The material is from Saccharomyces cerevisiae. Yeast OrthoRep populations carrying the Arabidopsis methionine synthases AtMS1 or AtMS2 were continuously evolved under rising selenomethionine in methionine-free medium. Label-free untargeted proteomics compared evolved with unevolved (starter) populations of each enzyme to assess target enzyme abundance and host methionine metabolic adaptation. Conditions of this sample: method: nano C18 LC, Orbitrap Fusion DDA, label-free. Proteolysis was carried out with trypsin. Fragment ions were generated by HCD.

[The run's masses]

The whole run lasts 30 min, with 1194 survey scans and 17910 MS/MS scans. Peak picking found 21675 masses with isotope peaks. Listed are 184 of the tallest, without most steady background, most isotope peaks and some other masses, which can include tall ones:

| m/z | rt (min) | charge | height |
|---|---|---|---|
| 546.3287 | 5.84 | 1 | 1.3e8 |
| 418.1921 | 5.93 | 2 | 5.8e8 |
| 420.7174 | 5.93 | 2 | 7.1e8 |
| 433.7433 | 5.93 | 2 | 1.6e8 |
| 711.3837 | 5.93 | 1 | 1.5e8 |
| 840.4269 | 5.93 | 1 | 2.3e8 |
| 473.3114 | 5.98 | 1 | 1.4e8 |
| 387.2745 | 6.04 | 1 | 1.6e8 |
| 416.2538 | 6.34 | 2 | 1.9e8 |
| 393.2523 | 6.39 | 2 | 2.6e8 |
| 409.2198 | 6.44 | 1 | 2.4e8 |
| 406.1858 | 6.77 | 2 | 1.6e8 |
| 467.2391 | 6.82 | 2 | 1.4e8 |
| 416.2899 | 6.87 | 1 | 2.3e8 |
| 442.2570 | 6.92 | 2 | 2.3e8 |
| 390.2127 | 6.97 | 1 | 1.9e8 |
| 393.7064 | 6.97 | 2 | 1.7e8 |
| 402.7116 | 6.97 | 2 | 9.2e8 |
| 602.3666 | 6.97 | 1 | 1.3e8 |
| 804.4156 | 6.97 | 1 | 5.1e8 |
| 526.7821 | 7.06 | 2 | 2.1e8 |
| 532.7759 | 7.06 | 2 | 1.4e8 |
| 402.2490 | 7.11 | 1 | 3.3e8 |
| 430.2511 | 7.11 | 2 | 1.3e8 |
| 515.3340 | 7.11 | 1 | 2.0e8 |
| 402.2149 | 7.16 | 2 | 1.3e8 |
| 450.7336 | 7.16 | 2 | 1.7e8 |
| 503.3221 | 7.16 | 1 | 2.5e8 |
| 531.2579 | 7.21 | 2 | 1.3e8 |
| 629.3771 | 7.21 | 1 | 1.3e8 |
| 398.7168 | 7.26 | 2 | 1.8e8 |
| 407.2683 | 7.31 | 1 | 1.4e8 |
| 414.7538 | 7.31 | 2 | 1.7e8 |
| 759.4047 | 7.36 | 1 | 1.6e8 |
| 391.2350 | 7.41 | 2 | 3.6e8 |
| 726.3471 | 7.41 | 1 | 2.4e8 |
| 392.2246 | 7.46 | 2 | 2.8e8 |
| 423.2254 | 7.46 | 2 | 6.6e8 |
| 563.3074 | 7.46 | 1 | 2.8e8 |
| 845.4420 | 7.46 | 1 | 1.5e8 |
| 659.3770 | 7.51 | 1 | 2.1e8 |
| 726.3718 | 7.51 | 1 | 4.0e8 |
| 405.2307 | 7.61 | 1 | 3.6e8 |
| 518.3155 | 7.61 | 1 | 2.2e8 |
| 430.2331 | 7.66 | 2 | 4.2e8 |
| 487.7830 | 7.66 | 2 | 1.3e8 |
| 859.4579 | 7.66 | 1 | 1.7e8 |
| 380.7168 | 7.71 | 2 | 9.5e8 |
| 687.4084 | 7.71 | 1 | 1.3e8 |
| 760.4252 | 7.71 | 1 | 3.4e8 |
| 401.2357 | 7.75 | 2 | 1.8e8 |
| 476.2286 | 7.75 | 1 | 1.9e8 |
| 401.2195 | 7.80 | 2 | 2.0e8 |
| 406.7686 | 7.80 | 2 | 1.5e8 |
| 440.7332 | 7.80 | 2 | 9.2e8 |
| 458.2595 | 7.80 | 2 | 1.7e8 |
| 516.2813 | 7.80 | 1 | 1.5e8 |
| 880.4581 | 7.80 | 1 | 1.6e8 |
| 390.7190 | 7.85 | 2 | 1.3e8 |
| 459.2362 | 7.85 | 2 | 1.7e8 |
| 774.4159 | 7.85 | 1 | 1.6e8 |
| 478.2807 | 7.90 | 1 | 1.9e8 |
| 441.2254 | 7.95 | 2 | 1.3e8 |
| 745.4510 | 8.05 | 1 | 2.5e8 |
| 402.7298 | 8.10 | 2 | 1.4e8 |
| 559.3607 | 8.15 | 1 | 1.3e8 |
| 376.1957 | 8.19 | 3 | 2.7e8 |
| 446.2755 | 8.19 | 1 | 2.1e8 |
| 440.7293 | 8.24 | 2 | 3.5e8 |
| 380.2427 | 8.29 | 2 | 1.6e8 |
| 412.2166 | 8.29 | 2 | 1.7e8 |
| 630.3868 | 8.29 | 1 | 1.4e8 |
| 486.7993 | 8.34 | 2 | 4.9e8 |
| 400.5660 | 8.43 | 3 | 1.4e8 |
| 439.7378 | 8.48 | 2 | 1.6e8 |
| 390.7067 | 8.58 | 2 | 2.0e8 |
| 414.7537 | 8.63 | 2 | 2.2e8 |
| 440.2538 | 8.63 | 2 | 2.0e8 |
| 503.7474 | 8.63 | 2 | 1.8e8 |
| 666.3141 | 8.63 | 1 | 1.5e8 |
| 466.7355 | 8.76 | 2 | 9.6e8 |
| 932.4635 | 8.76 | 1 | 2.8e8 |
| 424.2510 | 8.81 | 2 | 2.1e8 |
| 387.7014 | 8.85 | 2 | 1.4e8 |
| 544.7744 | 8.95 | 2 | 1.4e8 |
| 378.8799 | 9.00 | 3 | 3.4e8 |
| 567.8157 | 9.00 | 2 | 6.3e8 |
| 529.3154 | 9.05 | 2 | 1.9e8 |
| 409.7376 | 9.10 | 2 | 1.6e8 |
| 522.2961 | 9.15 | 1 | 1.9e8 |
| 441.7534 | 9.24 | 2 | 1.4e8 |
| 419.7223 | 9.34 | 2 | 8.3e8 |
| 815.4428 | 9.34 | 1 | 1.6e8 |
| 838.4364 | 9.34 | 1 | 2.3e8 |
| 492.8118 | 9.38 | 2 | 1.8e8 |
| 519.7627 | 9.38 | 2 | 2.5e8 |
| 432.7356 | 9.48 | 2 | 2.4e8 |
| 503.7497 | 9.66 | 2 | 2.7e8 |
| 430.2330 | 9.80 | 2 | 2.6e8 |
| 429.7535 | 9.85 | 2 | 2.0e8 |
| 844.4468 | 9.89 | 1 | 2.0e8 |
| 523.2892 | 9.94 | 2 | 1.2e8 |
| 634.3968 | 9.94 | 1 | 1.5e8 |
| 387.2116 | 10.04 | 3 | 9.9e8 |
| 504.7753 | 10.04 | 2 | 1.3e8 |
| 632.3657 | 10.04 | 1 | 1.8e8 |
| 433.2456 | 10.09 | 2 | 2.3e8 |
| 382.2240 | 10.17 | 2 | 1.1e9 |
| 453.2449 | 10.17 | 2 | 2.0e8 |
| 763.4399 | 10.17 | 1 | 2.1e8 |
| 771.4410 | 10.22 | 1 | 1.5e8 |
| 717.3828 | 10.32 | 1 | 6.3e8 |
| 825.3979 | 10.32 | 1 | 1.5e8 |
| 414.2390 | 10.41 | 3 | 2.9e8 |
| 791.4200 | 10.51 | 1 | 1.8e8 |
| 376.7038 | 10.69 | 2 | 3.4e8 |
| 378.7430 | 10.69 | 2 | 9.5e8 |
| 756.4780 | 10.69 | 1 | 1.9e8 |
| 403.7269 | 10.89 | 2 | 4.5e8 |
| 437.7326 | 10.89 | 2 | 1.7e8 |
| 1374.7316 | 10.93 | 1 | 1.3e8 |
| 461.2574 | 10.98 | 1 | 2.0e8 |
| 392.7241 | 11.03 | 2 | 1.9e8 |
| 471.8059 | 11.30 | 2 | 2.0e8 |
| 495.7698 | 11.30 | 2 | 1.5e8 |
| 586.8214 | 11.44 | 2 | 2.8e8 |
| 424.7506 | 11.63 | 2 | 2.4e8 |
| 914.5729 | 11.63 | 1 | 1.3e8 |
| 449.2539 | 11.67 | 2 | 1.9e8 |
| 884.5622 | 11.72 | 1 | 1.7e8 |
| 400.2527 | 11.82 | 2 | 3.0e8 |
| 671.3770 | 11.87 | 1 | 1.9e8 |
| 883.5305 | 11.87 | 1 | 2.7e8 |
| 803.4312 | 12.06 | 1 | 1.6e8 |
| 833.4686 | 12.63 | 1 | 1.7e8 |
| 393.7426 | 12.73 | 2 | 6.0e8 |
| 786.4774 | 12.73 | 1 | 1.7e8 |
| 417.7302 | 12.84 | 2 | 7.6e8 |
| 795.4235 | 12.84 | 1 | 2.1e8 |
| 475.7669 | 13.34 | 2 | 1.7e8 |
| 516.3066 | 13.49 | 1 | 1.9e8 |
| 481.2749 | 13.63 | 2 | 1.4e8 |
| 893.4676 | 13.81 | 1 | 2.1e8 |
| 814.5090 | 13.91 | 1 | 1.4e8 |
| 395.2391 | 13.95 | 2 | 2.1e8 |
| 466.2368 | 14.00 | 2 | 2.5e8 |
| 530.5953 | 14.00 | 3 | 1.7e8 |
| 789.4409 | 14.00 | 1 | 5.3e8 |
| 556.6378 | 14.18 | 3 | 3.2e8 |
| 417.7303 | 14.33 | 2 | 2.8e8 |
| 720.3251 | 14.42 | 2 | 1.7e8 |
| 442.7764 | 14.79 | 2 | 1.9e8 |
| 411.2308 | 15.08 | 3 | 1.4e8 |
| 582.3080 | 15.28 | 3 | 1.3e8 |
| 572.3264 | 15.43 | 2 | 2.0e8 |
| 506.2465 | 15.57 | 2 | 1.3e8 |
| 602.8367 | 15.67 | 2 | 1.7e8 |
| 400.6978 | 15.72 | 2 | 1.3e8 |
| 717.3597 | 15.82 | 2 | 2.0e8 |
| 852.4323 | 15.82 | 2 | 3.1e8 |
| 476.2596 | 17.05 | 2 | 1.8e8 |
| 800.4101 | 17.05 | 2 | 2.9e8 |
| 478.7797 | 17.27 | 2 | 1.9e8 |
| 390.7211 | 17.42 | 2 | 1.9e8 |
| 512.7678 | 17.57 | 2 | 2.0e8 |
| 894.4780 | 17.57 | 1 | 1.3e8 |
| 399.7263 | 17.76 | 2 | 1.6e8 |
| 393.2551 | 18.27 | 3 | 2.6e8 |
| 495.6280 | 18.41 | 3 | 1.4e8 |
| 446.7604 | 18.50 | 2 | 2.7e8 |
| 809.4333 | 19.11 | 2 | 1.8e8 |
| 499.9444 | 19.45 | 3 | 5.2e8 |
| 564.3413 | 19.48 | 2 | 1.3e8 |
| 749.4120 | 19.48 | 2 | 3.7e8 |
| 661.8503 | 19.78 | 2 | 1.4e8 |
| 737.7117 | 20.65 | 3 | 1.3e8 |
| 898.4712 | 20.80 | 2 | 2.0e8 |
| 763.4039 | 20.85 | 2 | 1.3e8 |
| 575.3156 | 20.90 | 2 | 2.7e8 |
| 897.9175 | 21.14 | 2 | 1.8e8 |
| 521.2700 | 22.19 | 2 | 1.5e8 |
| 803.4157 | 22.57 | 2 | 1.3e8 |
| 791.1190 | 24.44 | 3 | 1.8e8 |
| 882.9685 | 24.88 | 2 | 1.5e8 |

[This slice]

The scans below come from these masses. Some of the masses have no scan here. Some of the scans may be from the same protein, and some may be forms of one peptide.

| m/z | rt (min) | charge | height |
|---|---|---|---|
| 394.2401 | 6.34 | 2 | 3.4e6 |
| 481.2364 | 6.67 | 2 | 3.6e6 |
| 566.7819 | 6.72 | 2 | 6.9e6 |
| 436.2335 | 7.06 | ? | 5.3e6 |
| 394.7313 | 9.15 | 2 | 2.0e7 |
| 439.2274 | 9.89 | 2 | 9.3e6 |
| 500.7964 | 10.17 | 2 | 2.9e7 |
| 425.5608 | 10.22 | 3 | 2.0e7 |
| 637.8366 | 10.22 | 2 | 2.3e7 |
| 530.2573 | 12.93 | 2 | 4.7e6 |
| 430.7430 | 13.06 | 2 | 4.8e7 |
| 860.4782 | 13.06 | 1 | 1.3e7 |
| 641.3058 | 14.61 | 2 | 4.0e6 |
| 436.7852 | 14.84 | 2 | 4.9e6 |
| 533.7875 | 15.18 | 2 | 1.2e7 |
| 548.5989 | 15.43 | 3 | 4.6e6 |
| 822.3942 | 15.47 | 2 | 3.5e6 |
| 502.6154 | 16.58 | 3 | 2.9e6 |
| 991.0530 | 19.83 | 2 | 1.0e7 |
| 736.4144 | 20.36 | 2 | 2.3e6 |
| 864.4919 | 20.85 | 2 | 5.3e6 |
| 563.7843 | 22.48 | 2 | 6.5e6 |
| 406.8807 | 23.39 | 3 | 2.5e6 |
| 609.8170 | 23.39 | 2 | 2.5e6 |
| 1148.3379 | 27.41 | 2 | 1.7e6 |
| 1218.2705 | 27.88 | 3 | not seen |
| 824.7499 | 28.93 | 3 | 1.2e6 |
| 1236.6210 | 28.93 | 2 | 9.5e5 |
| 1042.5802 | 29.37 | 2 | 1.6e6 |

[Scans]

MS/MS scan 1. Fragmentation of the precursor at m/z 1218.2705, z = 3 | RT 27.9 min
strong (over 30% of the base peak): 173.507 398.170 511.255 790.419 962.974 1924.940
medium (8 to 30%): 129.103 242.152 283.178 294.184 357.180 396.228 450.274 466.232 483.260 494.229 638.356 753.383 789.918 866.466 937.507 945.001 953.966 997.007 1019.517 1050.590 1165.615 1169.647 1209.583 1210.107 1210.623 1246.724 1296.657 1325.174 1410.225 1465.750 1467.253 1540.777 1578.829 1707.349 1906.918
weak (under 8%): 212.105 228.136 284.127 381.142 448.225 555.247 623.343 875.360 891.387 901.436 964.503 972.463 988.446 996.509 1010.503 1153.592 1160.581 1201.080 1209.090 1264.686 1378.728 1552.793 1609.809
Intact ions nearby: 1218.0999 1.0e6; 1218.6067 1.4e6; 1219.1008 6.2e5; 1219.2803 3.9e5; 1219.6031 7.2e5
Possible sequences:
  IQDSEFNGITELNLSCPNVPGKPQVAYDFDLTK: almost certain, 99%
Peak labels: y1-H2O at 129.10; b2 at 242.15; internal-PGK at 283.18; b3 at 357.18; internal-PQVA at 396.23; b5-H2O at 555.25; y5 at 623.34; y14^2 at 789.92; y14^2+i at 790.42; b8 at 891.39; y7 at 901.44; y17^2 at 945.00; y8 at 972.46; y18^2 at 996.51; y18^2+i at 997.01; y21^2 at 1153.59; y11 at 1296.66; y24^2 at 1325.17; y26^2 at 1410.23; y27^2 at 1467.25; y28^2 at 1540.78; y14 at 1578.83

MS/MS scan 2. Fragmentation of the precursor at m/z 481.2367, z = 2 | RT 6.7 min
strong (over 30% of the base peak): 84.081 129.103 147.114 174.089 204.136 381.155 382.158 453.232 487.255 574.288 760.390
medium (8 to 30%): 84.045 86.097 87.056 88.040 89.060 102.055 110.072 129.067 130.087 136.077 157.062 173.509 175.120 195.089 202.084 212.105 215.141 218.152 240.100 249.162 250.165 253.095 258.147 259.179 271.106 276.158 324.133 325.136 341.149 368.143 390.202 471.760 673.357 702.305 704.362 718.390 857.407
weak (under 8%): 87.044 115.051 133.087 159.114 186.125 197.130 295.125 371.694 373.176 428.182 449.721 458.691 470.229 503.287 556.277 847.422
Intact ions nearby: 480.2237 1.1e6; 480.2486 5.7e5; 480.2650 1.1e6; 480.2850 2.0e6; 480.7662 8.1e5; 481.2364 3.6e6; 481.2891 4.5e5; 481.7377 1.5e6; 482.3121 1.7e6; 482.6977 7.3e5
Possible sequences:
  NSSVSPNEK: almost certain, 99%
Peak labels: immonium E-H2O at 84.05; immonium K-NH3 at 84.08; a1 at 87.06; immonium E at 102.06; y1-H2O at 129.10; y1-NH3 at 130.09; y1 at 147.11; a2 at 174.09; b2 at 202.08; y2-H2O at 258.15; b3-H2O at 271.11; y2 at 276.16; internal-PNE at 341.15; y7-H2O^2 at 371.69; y3-NH3 at 373.18; y3 at 390.20; internal-SPNE at 428.18; y4-NH3 at 470.23; y4 at 487.26; y5-H2O at 556.28; y5 at 574.29; y6 at 673.36; y7 at 760.39; y8 at 847.42

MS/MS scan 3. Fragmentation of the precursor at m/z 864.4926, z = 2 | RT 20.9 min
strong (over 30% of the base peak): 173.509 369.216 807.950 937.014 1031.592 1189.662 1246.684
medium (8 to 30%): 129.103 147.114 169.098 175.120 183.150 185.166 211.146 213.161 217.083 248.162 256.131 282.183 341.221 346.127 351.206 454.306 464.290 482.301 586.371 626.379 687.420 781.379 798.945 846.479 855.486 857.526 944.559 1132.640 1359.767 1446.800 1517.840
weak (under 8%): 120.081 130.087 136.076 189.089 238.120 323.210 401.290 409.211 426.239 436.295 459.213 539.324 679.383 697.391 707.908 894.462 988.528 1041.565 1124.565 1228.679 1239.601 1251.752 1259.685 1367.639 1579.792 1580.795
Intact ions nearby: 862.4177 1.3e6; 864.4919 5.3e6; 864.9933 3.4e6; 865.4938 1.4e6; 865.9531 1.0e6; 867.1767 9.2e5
Possible sequences:
  LPASLGGTSSGITGQLIR: almost certain, 99%
Peak labels: internal-PA at 169.10; y1 at 175.12; a2 at 183.15; internal-TS at 189.09; b2 at 211.15; internal-PAS-H2O at 238.12; internal-PAS at 256.13; b3 at 282.18; a4 at 341.22; b4-H2O at 351.21; b4 at 369.22; y3 at 401.29; internal-PASLG at 426.24; a5 at 454.31; b5-H2O at 464.29; b5 at 482.30; b6 at 539.32; y5 at 586.37; b8-H2O at 679.38; y6 at 687.42; b8 at 697.39; y17-H2O^2 at 798.95; y17^2 at 807.95; prec-H2O^2 at 855.49; y8 at 857.53; y9 at 944.56; y10 at 1031.59; b12 at 1041.57; y11 at 1132.64; y12 at 1189.66; y13-H2O at 1228.68; y13 at 1246.68; y14 at 1359.77; y15 at 1446.80; y16 at 1517.84

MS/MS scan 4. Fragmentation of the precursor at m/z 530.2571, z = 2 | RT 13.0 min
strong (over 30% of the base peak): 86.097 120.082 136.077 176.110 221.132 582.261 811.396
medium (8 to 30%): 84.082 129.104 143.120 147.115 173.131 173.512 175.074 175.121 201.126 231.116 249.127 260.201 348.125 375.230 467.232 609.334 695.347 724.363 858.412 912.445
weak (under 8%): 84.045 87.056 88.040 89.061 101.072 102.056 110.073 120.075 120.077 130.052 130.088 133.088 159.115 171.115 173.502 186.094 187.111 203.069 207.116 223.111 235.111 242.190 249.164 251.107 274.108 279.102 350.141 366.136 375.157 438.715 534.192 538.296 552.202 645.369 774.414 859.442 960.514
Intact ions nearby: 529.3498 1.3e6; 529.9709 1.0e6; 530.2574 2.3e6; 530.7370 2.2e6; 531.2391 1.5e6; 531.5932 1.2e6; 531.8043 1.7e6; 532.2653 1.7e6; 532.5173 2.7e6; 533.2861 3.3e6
Possible sequences:
  FTSDAYDLK: almost certain, 99%
Peak labels: immonium K-NH3 at 84.08; immonium L/I at 86.10; immonium D at 88.04; immonium F at 120.08; y1-H2O at 129.10; y1-NH3 at 130.09; immonium Y at 136.08; y1 at 147.12; internal-AY-CO at 207.12; a2 at 221.13; b2-H2O at 231.12; internal-AY at 235.11; y2-H2O at 242.19; b2 at 249.13; internal-YD-CO at 251.11; y2 at 260.20; internal-SDA at 274.11; internal-YD at 279.10; internal-DAY at 350.14; internal-TSDA at 375.16; y3 at 375.23; y4 at 538.30; y5 at 609.33; y6 at 724.36; y7 at 811.40; y8 at 912.45
Another precursor seems to contribute: DSYIDYER (2+), giving y1 at 175.12; b2 at 203.07; b3 at 366.14; y3 at 467.23; y4 at 582.26; y5 at 695.35; y6 at 858.41

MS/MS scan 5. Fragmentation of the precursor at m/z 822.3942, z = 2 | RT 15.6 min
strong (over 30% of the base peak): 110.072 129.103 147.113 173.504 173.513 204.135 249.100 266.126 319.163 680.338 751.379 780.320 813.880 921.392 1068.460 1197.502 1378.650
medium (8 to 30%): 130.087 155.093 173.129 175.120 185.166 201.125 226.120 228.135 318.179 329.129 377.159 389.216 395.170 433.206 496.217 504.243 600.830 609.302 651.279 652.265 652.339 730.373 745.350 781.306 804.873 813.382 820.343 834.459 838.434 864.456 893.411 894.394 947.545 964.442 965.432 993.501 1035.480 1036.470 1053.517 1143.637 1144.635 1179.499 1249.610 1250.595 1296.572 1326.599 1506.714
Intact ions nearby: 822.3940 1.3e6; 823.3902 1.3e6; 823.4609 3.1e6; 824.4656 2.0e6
Possible sequences:
  HQETLAAIESMDNGK: almost certain, 99%
Peak labels: immonium H at 110.07; y1-H2O at 129.10; y1-NH3 at 130.09; y1 at 147.11; y2 at 204.14; b2-NH3 at 249.10; b2 at 266.13; y3 at 318.18; b3-H2O at 377.16; b3 at 395.17; y4 at 433.21; b4 at 496.22; b5 at 609.30; y6 at 651.28; a6 at 652.34; b6 at 680.34; y14-NH3^2 at 745.35; b7 at 751.38; y7 at 780.32; prec-H2O^2 at 813.38; prec-NH3^2 at 813.88; b8 at 864.46; y8 at 893.41; y9 at 964.44; b9 at 993.50; y10 at 1035.48; y12 at 1249.61; b12 at 1326.60; y13 at 1378.65; y14 at 1506.71

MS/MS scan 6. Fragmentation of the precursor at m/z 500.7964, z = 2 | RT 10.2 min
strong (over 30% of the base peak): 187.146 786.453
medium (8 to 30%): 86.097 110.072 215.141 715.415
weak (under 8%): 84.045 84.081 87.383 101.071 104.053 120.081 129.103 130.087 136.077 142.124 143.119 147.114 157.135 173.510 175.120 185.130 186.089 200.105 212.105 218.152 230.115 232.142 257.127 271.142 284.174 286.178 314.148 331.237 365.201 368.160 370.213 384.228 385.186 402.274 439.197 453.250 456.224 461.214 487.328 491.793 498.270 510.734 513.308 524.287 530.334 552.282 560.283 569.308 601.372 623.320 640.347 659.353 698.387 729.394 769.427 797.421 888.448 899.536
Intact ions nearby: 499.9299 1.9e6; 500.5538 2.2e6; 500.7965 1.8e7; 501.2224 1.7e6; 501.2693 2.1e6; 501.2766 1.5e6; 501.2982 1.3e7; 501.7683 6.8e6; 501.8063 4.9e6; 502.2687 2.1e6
Possible sequences:
  TLANAQALAK: highly likely, 90%
Peak labels: immonium Q-NH3 at 84.05; immonium K-NH3 at 84.08; immonium L/I at 86.10; immonium Q at 101.07; y1-H2O at 129.10; y1-NH3 at 130.09; y1 at 147.11; internal-LA-CO at 157.14; internal-LA at 185.13; internal-AN at 186.09; a2 at 187.15; internal-AQ at 200.11; b2 at 215.14; y2 at 218.15; internal-ANA at 257.13; internal-AQA at 271.14; b3 at 286.18; internal-NAQ at 314.15; y3 at 331.24; internal-LANA at 370.21; internal-AQAL at 384.23; internal-ANAQ at 385.19; y4 at 402.27; b5-H2O at 453.25; prec-H2O^2 at 491.79; y5-NH3 at 513.31; y5 at 530.33; y6 at 601.37; y7-NH3 at 698.39; y7 at 715.42; y8-NH3 at 769.43; y8 at 786.45; y9 at 899.54

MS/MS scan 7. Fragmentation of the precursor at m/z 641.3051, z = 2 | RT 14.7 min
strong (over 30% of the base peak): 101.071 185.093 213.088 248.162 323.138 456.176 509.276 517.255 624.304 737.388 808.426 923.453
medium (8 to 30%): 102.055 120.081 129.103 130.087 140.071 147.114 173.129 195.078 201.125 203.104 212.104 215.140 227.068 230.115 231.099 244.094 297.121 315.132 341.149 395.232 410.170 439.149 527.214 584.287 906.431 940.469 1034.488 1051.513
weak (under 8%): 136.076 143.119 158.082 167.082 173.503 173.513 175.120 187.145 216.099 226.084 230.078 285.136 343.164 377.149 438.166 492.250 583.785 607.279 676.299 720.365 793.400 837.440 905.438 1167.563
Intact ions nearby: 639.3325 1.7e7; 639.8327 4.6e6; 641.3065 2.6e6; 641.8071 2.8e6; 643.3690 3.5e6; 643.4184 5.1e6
Possible sequences:
  ETQDALDNFTK: almost certain, 99%
Peak labels: immonium Q at 101.07; a1 at 102.06; immonium F at 120.08; y1-H2O at 129.10; y1-NH3 at 130.09; y1 at 147.11; a2 at 203.10; internal-TQ-H2O at 212.10; b2-H2O at 213.09; internal-QD-CO at 216.10; internal-DN at 230.08; internal-TQ at 230.12; b2 at 231.10; internal-QD at 244.09; y2 at 248.16; internal-QDA at 315.13; b3-H2O at 341.15; internal-LDN at 343.16; internal-DNF at 377.15; y3 at 395.23; b4-H2O at 456.18; y4-NH3 at 492.25; y4 at 509.28; y9-H2O^2 at 517.26; b5-H2O at 527.21; y5-NH3 at 607.28; y5 at 624.30; y6-NH3 at 720.37; y6 at 737.39; y7 at 808.43; y8-H2O at 905.44; y8-NH3 at 906.43; y8 at 923.45; y9-NH3 at 1034.49; y9 at 1051.51

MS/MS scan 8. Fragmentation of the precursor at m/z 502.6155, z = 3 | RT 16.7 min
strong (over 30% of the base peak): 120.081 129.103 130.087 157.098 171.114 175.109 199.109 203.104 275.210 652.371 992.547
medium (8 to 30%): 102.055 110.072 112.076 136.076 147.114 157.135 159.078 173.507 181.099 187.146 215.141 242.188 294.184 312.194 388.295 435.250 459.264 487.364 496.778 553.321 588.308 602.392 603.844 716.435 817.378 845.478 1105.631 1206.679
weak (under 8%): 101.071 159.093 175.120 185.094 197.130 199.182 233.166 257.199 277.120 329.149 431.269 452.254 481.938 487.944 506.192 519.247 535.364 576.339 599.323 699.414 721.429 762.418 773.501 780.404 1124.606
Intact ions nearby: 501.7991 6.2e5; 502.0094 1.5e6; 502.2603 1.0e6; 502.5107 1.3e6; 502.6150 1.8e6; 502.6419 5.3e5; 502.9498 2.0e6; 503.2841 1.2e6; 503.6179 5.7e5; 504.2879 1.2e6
Possible sequences:
  TTPTLFENDVIKK: almost certain, 99%
Peak labels: immonium E at 102.06; immonium F at 120.08; y1-H2O at 129.10; y1-NH3 at 130.09; y1 at 147.11; internal-TP-CO at 171.11; a2 at 175.11; internal-TP-H2O at 181.10; b2-H2O at 185.09; internal-TL-CO at 187.15; internal-TL-H2O at 197.13; internal-TP at 199.11; b2 at 203.10; internal-TL at 215.14; internal-IK at 242.19; y2-H2O at 257.20; y2 at 275.21; internal-FE at 277.12; internal-PTL-H2O at 294.18; internal-PTL at 312.19; internal-NDV at 329.15; y3 at 388.30; y11^3 at 435.25; internal-PTLF at 459.26; y4 at 487.36; y8^2 at 496.78; internal-FEND at 506.19; y9^2 at 553.32; internal-PTLFE at 588.31; y5 at 602.39; y10^2 at 603.84; y11^2 at 652.37; y6-NH3 at 699.41; y6 at 716.44; y7 at 845.48; y8 at 992.55; y9 at 1105.63; y10 at 1206.68

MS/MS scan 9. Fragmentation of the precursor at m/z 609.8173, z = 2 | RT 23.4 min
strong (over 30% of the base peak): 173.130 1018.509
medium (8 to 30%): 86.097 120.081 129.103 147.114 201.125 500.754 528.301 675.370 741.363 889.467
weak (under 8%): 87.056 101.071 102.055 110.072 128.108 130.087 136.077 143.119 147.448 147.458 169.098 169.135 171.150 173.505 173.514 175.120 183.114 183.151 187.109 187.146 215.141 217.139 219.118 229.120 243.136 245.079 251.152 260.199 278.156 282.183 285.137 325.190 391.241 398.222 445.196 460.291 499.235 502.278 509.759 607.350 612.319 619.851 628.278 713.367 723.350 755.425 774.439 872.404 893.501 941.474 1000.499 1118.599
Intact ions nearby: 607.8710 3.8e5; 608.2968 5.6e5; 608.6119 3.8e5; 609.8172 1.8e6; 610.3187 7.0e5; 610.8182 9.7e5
Possible sequences:
  SIEDVFHLMK: almost certain, 99%
Peak labels: immonium L/I at 86.10; immonium E at 102.06; immonium H at 110.07; immonium F at 120.08; y1-H2O at 129.10; y1-NH3 at 130.09; y1 at 147.11; a2 at 173.13; b2-H2O at 183.11; b2 at 201.13; internal-IE-CO at 215.14; internal-IE at 243.14; internal-ED at 245.08; internal-HL at 251.15; y2 at 278.16; internal-FH at 285.14; y3 at 391.24; internal-FHL at 398.22; b4 at 445.20; internal-DVFH at 499.24; y8-H2O^2 at 500.75; y8^2 at 509.76; y4 at 528.30; y5 at 675.37; y6 at 774.44; y7 at 889.47; b8 at 941.47; y8-H2O at 1000.50; y8 at 1018.51

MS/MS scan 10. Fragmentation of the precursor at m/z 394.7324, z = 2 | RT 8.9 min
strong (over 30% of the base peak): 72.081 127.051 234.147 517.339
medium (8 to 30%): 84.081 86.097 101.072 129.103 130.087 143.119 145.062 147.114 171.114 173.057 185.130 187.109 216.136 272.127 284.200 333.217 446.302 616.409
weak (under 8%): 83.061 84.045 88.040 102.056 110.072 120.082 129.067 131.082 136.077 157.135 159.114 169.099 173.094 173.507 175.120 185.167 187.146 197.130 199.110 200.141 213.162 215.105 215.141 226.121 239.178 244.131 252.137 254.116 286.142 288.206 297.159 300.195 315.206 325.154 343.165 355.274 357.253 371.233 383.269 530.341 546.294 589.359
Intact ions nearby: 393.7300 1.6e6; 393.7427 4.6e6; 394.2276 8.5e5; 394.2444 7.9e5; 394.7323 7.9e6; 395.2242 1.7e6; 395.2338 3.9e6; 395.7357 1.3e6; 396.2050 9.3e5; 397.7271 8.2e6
Possible sequences:
  GDVALVSK: almost certain, 99%
Peak labels: immonium V at 72.08; immonium K-NH3 at 84.08; immonium L/I at 86.10; immonium D at 88.04; y1-H2O at 129.10; y1-NH3 at 130.09; internal-VA-CO at 143.12; a2 at 145.06; y1 at 147.11; internal-AL-CO at 157.14; internal-VS-CO at 159.11; internal-VS-H2O at 169.10; internal-VA at 171.11; b2 at 173.06; internal-AL at 185.13; internal-LV-CO at 185.17; internal-VS at 187.11; internal-LV at 213.16; internal-DV at 215.11; y4-NH3^2 at 215.14; y2-H2O at 216.14; y2 at 234.15; a3 at 244.13; b3-H2O at 254.12; b3 at 272.13; internal-VAL at 284.20; internal-DVA at 286.14; y6-NH3^2 at 300.20; y3-H2O at 315.21; b4-H2O at 325.15; y3 at 333.22; b4 at 343.17; internal-ALVS at 371.23; internal-VALV at 383.27; y4 at 446.30; y5 at 517.34; y6 at 616.41

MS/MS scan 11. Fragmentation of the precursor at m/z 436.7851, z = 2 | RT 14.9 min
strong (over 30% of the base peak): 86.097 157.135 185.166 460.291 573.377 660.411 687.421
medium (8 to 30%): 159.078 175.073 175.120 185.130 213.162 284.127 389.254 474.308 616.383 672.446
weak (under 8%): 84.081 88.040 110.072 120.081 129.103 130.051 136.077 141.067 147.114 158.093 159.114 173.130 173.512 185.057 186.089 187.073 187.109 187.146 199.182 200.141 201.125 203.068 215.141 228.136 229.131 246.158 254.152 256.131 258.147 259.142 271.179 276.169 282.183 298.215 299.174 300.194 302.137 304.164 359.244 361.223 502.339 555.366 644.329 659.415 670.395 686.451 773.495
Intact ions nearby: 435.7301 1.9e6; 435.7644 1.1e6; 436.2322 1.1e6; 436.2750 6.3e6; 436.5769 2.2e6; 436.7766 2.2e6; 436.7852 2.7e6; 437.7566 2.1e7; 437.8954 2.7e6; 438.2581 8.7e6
Possible sequences:
  VLSVLVSR: almost certain, 99%
Peak labels: immonium L/I at 86.10; y1-NH3 at 158.09; internal-SV-CO at 159.11; internal-LS-CO at 173.13; y1 at 175.12; a2 at 185.17; internal-SV at 187.11; internal-LS at 201.13; b2 at 213.16; b3-H2O at 282.18; b3 at 300.19; y3 at 361.22; y4 at 474.31; y5-H2O at 555.37; y5 at 573.38; y6 at 660.41; y7 at 773.50
Another precursor seems to contribute: AIANILTR (2+), giving b2 at 185.13; y2 at 276.17; y3 at 389.25; y4 at 502.34; y5 at 616.38; y6 at 687.42

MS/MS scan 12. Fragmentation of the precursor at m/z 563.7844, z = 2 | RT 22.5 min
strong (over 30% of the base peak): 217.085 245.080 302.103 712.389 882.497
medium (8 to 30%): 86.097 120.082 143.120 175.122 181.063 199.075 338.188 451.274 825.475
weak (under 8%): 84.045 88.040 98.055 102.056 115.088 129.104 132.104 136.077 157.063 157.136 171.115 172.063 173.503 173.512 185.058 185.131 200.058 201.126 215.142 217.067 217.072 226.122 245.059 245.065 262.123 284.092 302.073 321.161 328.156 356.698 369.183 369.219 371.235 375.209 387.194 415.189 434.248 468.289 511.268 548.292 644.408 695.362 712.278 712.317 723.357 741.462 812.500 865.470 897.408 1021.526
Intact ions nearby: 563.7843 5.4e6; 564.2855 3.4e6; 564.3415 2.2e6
Possible sequences:
  DEGLFNLYR: almost certain, 99%
Peak labels: immonium E-H2O at 84.05; immonium L/I at 86.10; a1 at 88.04; immonium E at 102.06; immonium F at 120.08; immonium Y at 136.08; internal-GL-CO at 143.12; internal-GL at 171.12; y1 at 175.12; a2 at 217.09; b2 at 245.08; internal-FN at 262.12; b3-H2O at 284.09; b3 at 302.10; y2-NH3 at 321.16; y2 at 338.19; y5^2 at 356.70; internal-LFN at 375.21; a4 at 387.19; b4 at 415.19; y3-NH3 at 434.25; y3 at 451.27; y4-NH3 at 548.29; y5-NH3 at 695.36; y5 at 712.39; y6 at 825.48; y7-NH3 at 865.47; y7 at 882.50

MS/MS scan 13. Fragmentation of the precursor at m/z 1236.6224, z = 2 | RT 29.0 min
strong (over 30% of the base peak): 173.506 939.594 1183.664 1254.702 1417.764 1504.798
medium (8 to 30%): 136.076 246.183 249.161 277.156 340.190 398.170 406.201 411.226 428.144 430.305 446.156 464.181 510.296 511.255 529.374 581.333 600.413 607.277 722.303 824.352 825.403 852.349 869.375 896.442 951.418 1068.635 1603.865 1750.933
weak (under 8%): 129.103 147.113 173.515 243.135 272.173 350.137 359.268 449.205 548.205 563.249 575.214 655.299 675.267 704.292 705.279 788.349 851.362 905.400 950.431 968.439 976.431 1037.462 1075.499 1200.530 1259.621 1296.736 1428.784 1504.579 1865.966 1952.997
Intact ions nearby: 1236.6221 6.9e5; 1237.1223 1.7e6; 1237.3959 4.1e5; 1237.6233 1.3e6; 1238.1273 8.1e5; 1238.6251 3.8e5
Possible sequences:
  YLENSDFVSYADEPLEAVAIVK: almost certain, 99%
Peak labels: y1-H2O at 129.10; immonium Y at 136.08; y1 at 147.11; internal-LE at 243.14; y2 at 246.18; a2 at 249.16; b2 at 277.16; internal-EPL at 340.19; internal-SDF at 350.14; y3 at 359.27; b3 at 406.20; internal-PLEA at 411.23; y4 at 430.31; internal-ENSD at 446.16; internal-SDFV at 449.21; internal-NSDF at 464.18; internal-PLEAV at 510.30; y5 at 529.37; internal-PLEAVA at 581.33; y6 at 600.41; b5 at 607.28; b6-H2O at 704.29; b6-NH3 at 705.28; b6 at 722.30; b7-H2O at 851.36; b7-NH3 at 852.35; b7 at 869.38; y9 at 939.59; b8-H2O at 950.43; b8-NH3 at 951.42; b8 at 968.44; b9-H2O at 1037.46; y10 at 1068.64; y11 at 1183.66; b10-H2O at 1200.53; y12 at 1254.70; y13 at 1417.76; y14 at 1504.80; y15 at 1603.87; y16 at 1750.93; y17 at 1865.97; y18 at 1953.00

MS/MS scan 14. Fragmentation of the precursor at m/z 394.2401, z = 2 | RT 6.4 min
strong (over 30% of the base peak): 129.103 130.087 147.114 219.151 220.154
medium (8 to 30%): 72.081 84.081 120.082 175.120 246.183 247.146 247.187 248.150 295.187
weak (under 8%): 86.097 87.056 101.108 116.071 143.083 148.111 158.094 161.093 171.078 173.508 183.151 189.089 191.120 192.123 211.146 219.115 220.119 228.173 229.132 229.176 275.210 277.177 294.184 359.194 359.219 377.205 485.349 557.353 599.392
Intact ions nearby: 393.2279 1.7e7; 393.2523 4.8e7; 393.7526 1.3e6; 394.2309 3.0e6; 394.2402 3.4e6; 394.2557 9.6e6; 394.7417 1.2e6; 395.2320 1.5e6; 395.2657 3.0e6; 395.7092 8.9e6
Possible sequences:
  STNPIKK: highly likely, 85%
Peak labels: immonium K-NH3 at 84.08; immonium L/I at 86.10; immonium N at 87.06; immonium K at 101.11; y1-H2O at 129.10; y1-NH3 at 130.09; y1 at 147.11; a2 at 161.09; b2-H2O at 171.08; b2 at 189.09; y2 at 275.21; y4 at 485.35; y5 at 599.39

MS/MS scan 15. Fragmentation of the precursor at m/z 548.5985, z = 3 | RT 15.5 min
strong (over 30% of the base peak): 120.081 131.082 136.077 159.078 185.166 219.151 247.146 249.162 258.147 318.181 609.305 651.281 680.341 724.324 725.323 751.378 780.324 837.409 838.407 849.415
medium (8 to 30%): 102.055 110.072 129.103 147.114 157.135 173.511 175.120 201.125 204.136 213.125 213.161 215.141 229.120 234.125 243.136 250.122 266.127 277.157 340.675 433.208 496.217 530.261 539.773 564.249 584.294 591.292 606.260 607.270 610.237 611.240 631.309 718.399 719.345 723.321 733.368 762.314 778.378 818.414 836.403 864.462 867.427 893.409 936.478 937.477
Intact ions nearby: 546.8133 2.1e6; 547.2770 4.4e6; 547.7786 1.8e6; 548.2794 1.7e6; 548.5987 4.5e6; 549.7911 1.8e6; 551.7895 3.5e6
Same neutral mass as scan 5, in a different charge state and at about the same time. Recurring here: that scan's b8, y1, y2, y3, y4, y6, y7 and y8.
Possible sequences:
  HQETLAAIESMDNGK: almost certain, 99%
Peak labels: immonium E at 102.06; immonium H at 110.07; y1-H2O at 129.10; y1 at 147.11; y2 at 204.14; b2 at 266.13; y3 at 318.18; b6^2 at 340.68; y4 at 433.21; b4 at 496.22; y5 at 564.25; b5-H2O at 591.29; b5 at 609.31; y6 at 651.28; b6 at 680.34; b7-H2O at 733.37; b7 at 751.38; y7-H2O at 762.31; y7 at 780.32; b8 at 864.46; y8 at 893.41

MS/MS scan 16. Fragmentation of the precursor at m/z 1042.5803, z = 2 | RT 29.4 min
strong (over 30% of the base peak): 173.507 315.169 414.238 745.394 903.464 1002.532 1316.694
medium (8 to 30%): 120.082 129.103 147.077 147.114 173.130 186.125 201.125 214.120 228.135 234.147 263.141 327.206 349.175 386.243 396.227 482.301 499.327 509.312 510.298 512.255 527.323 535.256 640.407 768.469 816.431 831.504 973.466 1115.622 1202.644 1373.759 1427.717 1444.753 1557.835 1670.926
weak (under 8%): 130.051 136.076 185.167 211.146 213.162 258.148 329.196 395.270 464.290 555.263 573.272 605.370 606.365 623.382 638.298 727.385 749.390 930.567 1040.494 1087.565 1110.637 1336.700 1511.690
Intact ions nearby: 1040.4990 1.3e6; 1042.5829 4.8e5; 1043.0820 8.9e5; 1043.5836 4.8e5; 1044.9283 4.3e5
Possible sequences:
  SLNVLLQNSIVSAPLWDSK: almost certain, 99%
Peak labels: y1-H2O at 129.10; y1 at 147.11; a2 at 173.13; internal-VL-CO at 185.17; internal-NV-CO at 186.13; b2 at 201.13; internal-PL at 211.15; internal-VL at 213.16; internal-NV at 214.12; internal-LN at 228.14; y2 at 234.15; internal-VSA at 258.15; b3 at 315.17; internal-LNV at 327.21; y3 at 349.18; a4 at 386.24; b4-H2O at 396.23; b4 at 414.24; a5 at 499.33; b5-H2O at 509.31; b5-NH3 at 510.30; internal-PLWD at 512.26; b5 at 527.32; y4 at 535.26; b6-NH3 at 623.38; b6 at 640.41; y6-H2O at 727.39; y6 at 745.39; b7 at 768.47; y7 at 816.43; y8 at 903.46; y9 at 1002.53; y10 at 1115.62; y11 at 1202.64; y12 at 1316.69; y13-NH3 at 1427.72; y13 at 1444.75; y14 at 1557.84; y15 at 1670.93

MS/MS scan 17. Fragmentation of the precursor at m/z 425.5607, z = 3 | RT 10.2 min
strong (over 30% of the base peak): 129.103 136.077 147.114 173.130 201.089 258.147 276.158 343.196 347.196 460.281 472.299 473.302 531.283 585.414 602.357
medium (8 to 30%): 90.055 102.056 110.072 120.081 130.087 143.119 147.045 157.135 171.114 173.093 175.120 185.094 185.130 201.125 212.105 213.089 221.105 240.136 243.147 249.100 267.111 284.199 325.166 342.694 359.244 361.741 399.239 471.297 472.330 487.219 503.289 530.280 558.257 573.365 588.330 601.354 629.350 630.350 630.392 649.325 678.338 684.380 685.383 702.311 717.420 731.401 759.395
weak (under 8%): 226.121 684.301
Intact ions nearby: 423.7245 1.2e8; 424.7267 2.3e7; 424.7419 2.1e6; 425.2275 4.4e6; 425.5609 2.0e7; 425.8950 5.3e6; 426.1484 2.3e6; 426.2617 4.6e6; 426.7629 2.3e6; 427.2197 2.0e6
Possible sequences:
  NKEDASGLLAEK: almost certain, 99%
Peak labels: immonium E at 102.06; y1-H2O at 129.10; y1-NH3 at 130.09; y1 at 147.11; b2-NH3 at 226.12; b2 at 243.15; y2-H2O at 258.15; y2 at 276.16; internal-GLL at 284.20; y3 at 347.20; y4 at 460.28; b4 at 487.22; b5 at 558.26; y5 at 573.37; y6 at 630.39; b7-H2O at 684.30; b7 at 702.31; y7 at 717.42

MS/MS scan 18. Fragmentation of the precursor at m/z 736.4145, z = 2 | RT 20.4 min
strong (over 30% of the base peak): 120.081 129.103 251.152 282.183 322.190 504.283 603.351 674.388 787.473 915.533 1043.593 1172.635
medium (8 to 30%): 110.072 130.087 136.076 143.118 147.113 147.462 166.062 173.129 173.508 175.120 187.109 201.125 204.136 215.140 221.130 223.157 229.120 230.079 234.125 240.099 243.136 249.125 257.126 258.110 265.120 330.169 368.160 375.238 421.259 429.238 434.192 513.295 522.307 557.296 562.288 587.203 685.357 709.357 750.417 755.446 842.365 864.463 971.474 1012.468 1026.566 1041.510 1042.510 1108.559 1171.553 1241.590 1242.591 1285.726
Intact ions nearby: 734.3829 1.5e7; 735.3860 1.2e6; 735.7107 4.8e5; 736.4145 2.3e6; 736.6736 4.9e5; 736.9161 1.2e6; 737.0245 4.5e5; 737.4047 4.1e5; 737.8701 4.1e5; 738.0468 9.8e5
Possible sequences:
  VSIEQQLAVESIR: almost certain, 99%
Peak labels: internal-SI-CO at 173.13; y1 at 175.12; b2 at 187.11; internal-SI at 201.13; internal-IE-CO at 215.14; internal-VE at 229.12; internal-EQ-H2O at 240.10; internal-IE at 243.14; internal-QQ at 257.13; internal-EQ at 258.11; b3-H2O at 282.18; internal-SIE at 330.17; y3 at 375.24; b4 at 429.24; y4 at 504.28; y9-H2O^2 at 513.30; b5 at 557.30; y5 at 603.35; y6 at 674.39; b6 at 685.36; y7 at 787.47; y8 at 915.53; y9-NH3 at 1026.57; y9 at 1043.59; y10 at 1172.64; y11 at 1285.73

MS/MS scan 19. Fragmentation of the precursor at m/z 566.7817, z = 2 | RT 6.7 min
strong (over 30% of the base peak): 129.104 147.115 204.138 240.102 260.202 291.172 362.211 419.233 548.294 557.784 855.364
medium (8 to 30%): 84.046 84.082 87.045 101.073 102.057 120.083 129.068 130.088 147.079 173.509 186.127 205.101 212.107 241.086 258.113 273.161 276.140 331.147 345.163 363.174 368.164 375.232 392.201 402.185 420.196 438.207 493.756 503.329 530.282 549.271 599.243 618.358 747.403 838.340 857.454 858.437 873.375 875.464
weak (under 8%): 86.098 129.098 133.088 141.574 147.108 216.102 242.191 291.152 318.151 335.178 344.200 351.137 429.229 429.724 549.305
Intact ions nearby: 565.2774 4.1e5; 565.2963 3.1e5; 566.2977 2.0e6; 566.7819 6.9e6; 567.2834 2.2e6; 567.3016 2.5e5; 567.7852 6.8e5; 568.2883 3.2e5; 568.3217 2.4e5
Possible sequences:
  EQQEDKDLK: almost certain, 99%
Peak labels: immonium E-H2O at 84.05; immonium K-NH3 at 84.08; immonium L/I at 86.10; immonium Q at 101.07; a1 at 102.06; y1-H2O at 129.10; y1-NH3 at 130.09; y1 at 147.12; b2-H2O at 240.10; b2-NH3 at 241.09; y2-H2O at 242.19; b2 at 258.11; y2 at 260.20; b3-H2O at 368.16; y3 at 375.23; y7-H2O^2 at 429.23; y7-NH3^2 at 429.72; y8-NH3^2 at 493.76; y4 at 503.33; prec-H2O^2 at 557.78; y5 at 618.36; y6 at 747.40; b7-H2O at 855.36; y7-H2O at 857.45; y7-NH3 at 858.44; b7 at 873.38; y7 at 875.46

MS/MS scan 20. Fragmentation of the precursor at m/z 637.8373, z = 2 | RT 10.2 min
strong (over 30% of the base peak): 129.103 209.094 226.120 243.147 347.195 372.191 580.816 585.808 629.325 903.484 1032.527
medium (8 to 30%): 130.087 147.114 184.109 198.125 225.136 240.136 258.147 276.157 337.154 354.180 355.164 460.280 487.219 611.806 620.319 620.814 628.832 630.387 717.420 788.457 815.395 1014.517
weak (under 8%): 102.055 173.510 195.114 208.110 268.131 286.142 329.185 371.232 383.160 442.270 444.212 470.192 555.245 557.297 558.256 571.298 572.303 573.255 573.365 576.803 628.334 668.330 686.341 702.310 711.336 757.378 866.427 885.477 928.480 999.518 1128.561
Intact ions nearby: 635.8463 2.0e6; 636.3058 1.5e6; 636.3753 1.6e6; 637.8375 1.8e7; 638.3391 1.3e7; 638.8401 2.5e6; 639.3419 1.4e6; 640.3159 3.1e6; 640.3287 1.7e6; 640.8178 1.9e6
Same neutral mass as scan 17, at another charge and at about the same time. The peaks in common include that scan's b7, y1, y2, y3, y4, y5, y6 and y7.
Possible sequences:
  NKEDASGLLAEK: almost certain, 99%
Peak labels: immonium E at 102.06; y1-H2O at 129.10; y1-NH3 at 130.09; y1 at 147.11; b2-H2O at 225.14; b2-NH3 at 226.12; b2 at 243.15; y2-H2O at 258.15; y2 at 276.16; y3-H2O at 329.19; y3 at 347.20; b3-H2O at 354.18; b3-NH3 at 355.16; internal-SGLL at 371.23; b3 at 372.19; y4-H2O at 442.27; internal-KEDA at 444.21; y4 at 460.28; b4-NH3 at 470.19; b4 at 487.22; b5 at 558.26; y11-NH3^2 at 572.30; y5 at 573.37; y11^2 at 580.82; prec-H2O^2 at 628.83; prec-NH3^2 at 629.33; y6 at 630.39; b7 at 702.31; y7 at 717.42; y8 at 788.46; b8 at 815.40; y9-H2O at 885.48; y9 at 903.48; b9 at 928.48; b10 at 999.52; y10-H2O at 1014.52; y10 at 1032.53; b11 at 1128.56

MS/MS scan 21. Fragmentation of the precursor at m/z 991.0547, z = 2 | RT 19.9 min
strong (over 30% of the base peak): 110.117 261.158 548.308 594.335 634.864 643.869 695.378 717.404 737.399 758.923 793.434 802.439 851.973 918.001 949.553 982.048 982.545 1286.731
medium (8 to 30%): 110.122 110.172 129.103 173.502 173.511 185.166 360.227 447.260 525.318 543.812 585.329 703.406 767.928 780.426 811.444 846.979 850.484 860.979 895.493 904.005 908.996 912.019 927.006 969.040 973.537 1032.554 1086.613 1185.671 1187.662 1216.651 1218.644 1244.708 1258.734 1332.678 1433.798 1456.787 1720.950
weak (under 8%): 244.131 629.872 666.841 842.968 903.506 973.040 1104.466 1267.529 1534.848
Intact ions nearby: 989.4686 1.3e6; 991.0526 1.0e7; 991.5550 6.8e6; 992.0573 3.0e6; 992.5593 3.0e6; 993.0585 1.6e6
Possible sequences: no reliable match

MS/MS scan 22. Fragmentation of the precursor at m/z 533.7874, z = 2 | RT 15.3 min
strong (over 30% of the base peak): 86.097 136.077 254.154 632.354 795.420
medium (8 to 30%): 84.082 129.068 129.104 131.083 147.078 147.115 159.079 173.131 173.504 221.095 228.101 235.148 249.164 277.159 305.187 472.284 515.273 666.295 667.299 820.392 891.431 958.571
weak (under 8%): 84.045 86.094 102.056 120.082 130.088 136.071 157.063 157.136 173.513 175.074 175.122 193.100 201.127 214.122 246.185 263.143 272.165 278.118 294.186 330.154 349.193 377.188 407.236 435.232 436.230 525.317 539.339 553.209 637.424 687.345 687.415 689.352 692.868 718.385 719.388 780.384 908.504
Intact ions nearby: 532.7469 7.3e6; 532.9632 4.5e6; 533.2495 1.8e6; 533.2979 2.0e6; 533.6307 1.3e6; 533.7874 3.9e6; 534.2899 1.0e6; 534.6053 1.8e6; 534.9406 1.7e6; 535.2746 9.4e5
Possible sequences:
  ASLYVPMTGK: almost certain, 99%
Peak labels: immonium K-NH3 at 84.08; immonium L/I at 86.10; y1-H2O at 129.10; y1-NH3 at 130.09; a2 at 131.08; immonium Y at 136.08; y1 at 147.12; b2 at 159.08; internal-SL-CO at 173.13; internal-SL at 201.13; internal-YV-CO at 235.15; internal-LY-CO at 249.16; b3-H2O at 254.15; internal-YV at 263.14; b3 at 272.17; internal-LY at 277.16; y3 at 305.19; internal-PMT at 330.15; a4 at 407.24; b4 at 435.23; y4 at 436.23; y5-H2O at 515.27; y6 at 632.35; y7 at 795.42; y8 at 908.50

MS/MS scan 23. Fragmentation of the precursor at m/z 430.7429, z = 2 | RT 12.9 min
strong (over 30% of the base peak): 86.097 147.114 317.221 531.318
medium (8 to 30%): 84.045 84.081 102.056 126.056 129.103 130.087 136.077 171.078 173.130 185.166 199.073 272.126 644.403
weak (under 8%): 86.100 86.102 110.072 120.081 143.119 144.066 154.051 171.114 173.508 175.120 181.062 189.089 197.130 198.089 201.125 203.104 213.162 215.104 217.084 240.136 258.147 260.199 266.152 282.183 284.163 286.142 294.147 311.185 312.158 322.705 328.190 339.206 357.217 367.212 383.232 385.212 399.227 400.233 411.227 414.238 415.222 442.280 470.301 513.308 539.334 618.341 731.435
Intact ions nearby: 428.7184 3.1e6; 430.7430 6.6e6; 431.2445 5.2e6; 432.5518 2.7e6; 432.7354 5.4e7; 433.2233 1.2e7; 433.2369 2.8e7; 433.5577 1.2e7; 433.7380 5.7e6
Possible sequences:
  ESLVDGIK: almost certain, 99%
Peak labels: immonium E-H2O at 84.05; immonium K-NH3 at 84.08; immonium L/I at 86.10; a1 at 102.06; y1-H2O at 129.10; y1-NH3 at 130.09; internal-GI-CO at 143.12; y1 at 147.11; internal-GI at 171.11; internal-SL-CO at 173.13; internal-LV-CO at 185.17; a2 at 189.09; b2-H2O at 199.07; internal-SL at 201.13; internal-LV at 213.16; internal-VD at 215.10; b2 at 217.08; y2 at 260.20; internal-VDG at 272.13; internal-DGI at 286.14; b3-H2O at 312.16; y3 at 317.22; y6^2 at 322.71; internal-LVD at 328.19; y7-H2O^2 at 357.22; internal-LVDG at 385.21; b4-H2O at 411.23; y4-H2O at 414.24; y4-NH3 at 415.22; y5-H2O at 513.31; y5 at 531.32; y6 at 644.40; y7 at 731.44

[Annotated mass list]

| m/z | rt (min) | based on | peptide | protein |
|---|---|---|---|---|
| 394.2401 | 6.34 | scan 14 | STNPIKK | VOA1 |
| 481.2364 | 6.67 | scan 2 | NSSVSPNEK | PRT1 |
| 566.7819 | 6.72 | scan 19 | EQQEDKDLK | SES1 |
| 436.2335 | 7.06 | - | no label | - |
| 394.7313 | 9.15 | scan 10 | GDVALVSK | ALD5 |
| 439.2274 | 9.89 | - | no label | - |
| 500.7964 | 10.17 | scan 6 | TLANAQALAK | LYS9 |
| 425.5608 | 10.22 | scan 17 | NKEDASGLLAEK | SES1 |
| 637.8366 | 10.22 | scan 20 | NKEDASGLLAEK | SES1 |
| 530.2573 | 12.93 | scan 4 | FTSDAYDLK | VOA1 |
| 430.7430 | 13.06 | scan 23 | ESLVDGIK | SAH1 |
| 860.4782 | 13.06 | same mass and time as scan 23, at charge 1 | ESLVDGIK | SAH1 |
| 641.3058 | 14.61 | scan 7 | ETQDALDNFTK | APE2 |
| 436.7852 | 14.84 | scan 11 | VLSVLVSR | VPS74 |
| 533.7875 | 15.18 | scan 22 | ASLYVPMTGK | MTD1 |
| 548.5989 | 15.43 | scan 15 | HQETLAAIESMDNGK | ALD5 |
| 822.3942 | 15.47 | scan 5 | HQETLAAIESMDNGK | ALD5 |
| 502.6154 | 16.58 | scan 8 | TTPTLFENDVIKK | GRE3 |
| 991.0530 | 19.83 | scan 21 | no label | - |
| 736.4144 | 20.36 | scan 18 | VSIEQQLAVESIR | SNF4 |
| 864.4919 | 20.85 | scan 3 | LPASLGGTSSGITGQLIR | ARX1 |
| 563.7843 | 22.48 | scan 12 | DEGLFNLYR | GGC1 |
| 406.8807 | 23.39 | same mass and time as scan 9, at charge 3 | SIEDVFHLMK | RPG1 |
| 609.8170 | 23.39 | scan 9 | SIEDVFHLMK | RPG1 |
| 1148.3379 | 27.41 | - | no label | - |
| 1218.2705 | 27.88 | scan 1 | IQDSEFNGITELNLSCPNVPGKPQVAYDFDLTK | URA1 |
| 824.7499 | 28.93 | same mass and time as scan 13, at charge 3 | YLENSDFVSYADEPLEAVAIVK | ARG5,6 |
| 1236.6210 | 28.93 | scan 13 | YLENSDFVSYADEPLEAVAIVK | ARG5,6 |
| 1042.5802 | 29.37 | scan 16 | SLNVLLQNSIVSAPLWDSK | SNF4 |

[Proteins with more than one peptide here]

- Scans 4 and 14: 2 peptides of V0 assembly protein 1 (VOA1, P53262). These scans cover residues 144-152 and 257-263 of its 265 residues.
- Scans 5, 10 and 15: 2 peptides of Aldehyde dehydrogenase 5, mitochondrial (ALD5, P40047). These scans cover residues 120-134 and 141-148 of its 520 residues.
- Scans 16 and 18: 2 peptides of 5'-AMP-activated protein kinase subunit gamma (SNF4, P12904). These scans cover residues 11-23 and 53-71 of its 322 residues.
- Scans 17, 19 and 20: 2 peptides of Serine--tRNA ligase, cytoplasmic (SES1, P07284). These scans cover residues 69-80 and 94-102 of its 462 residues.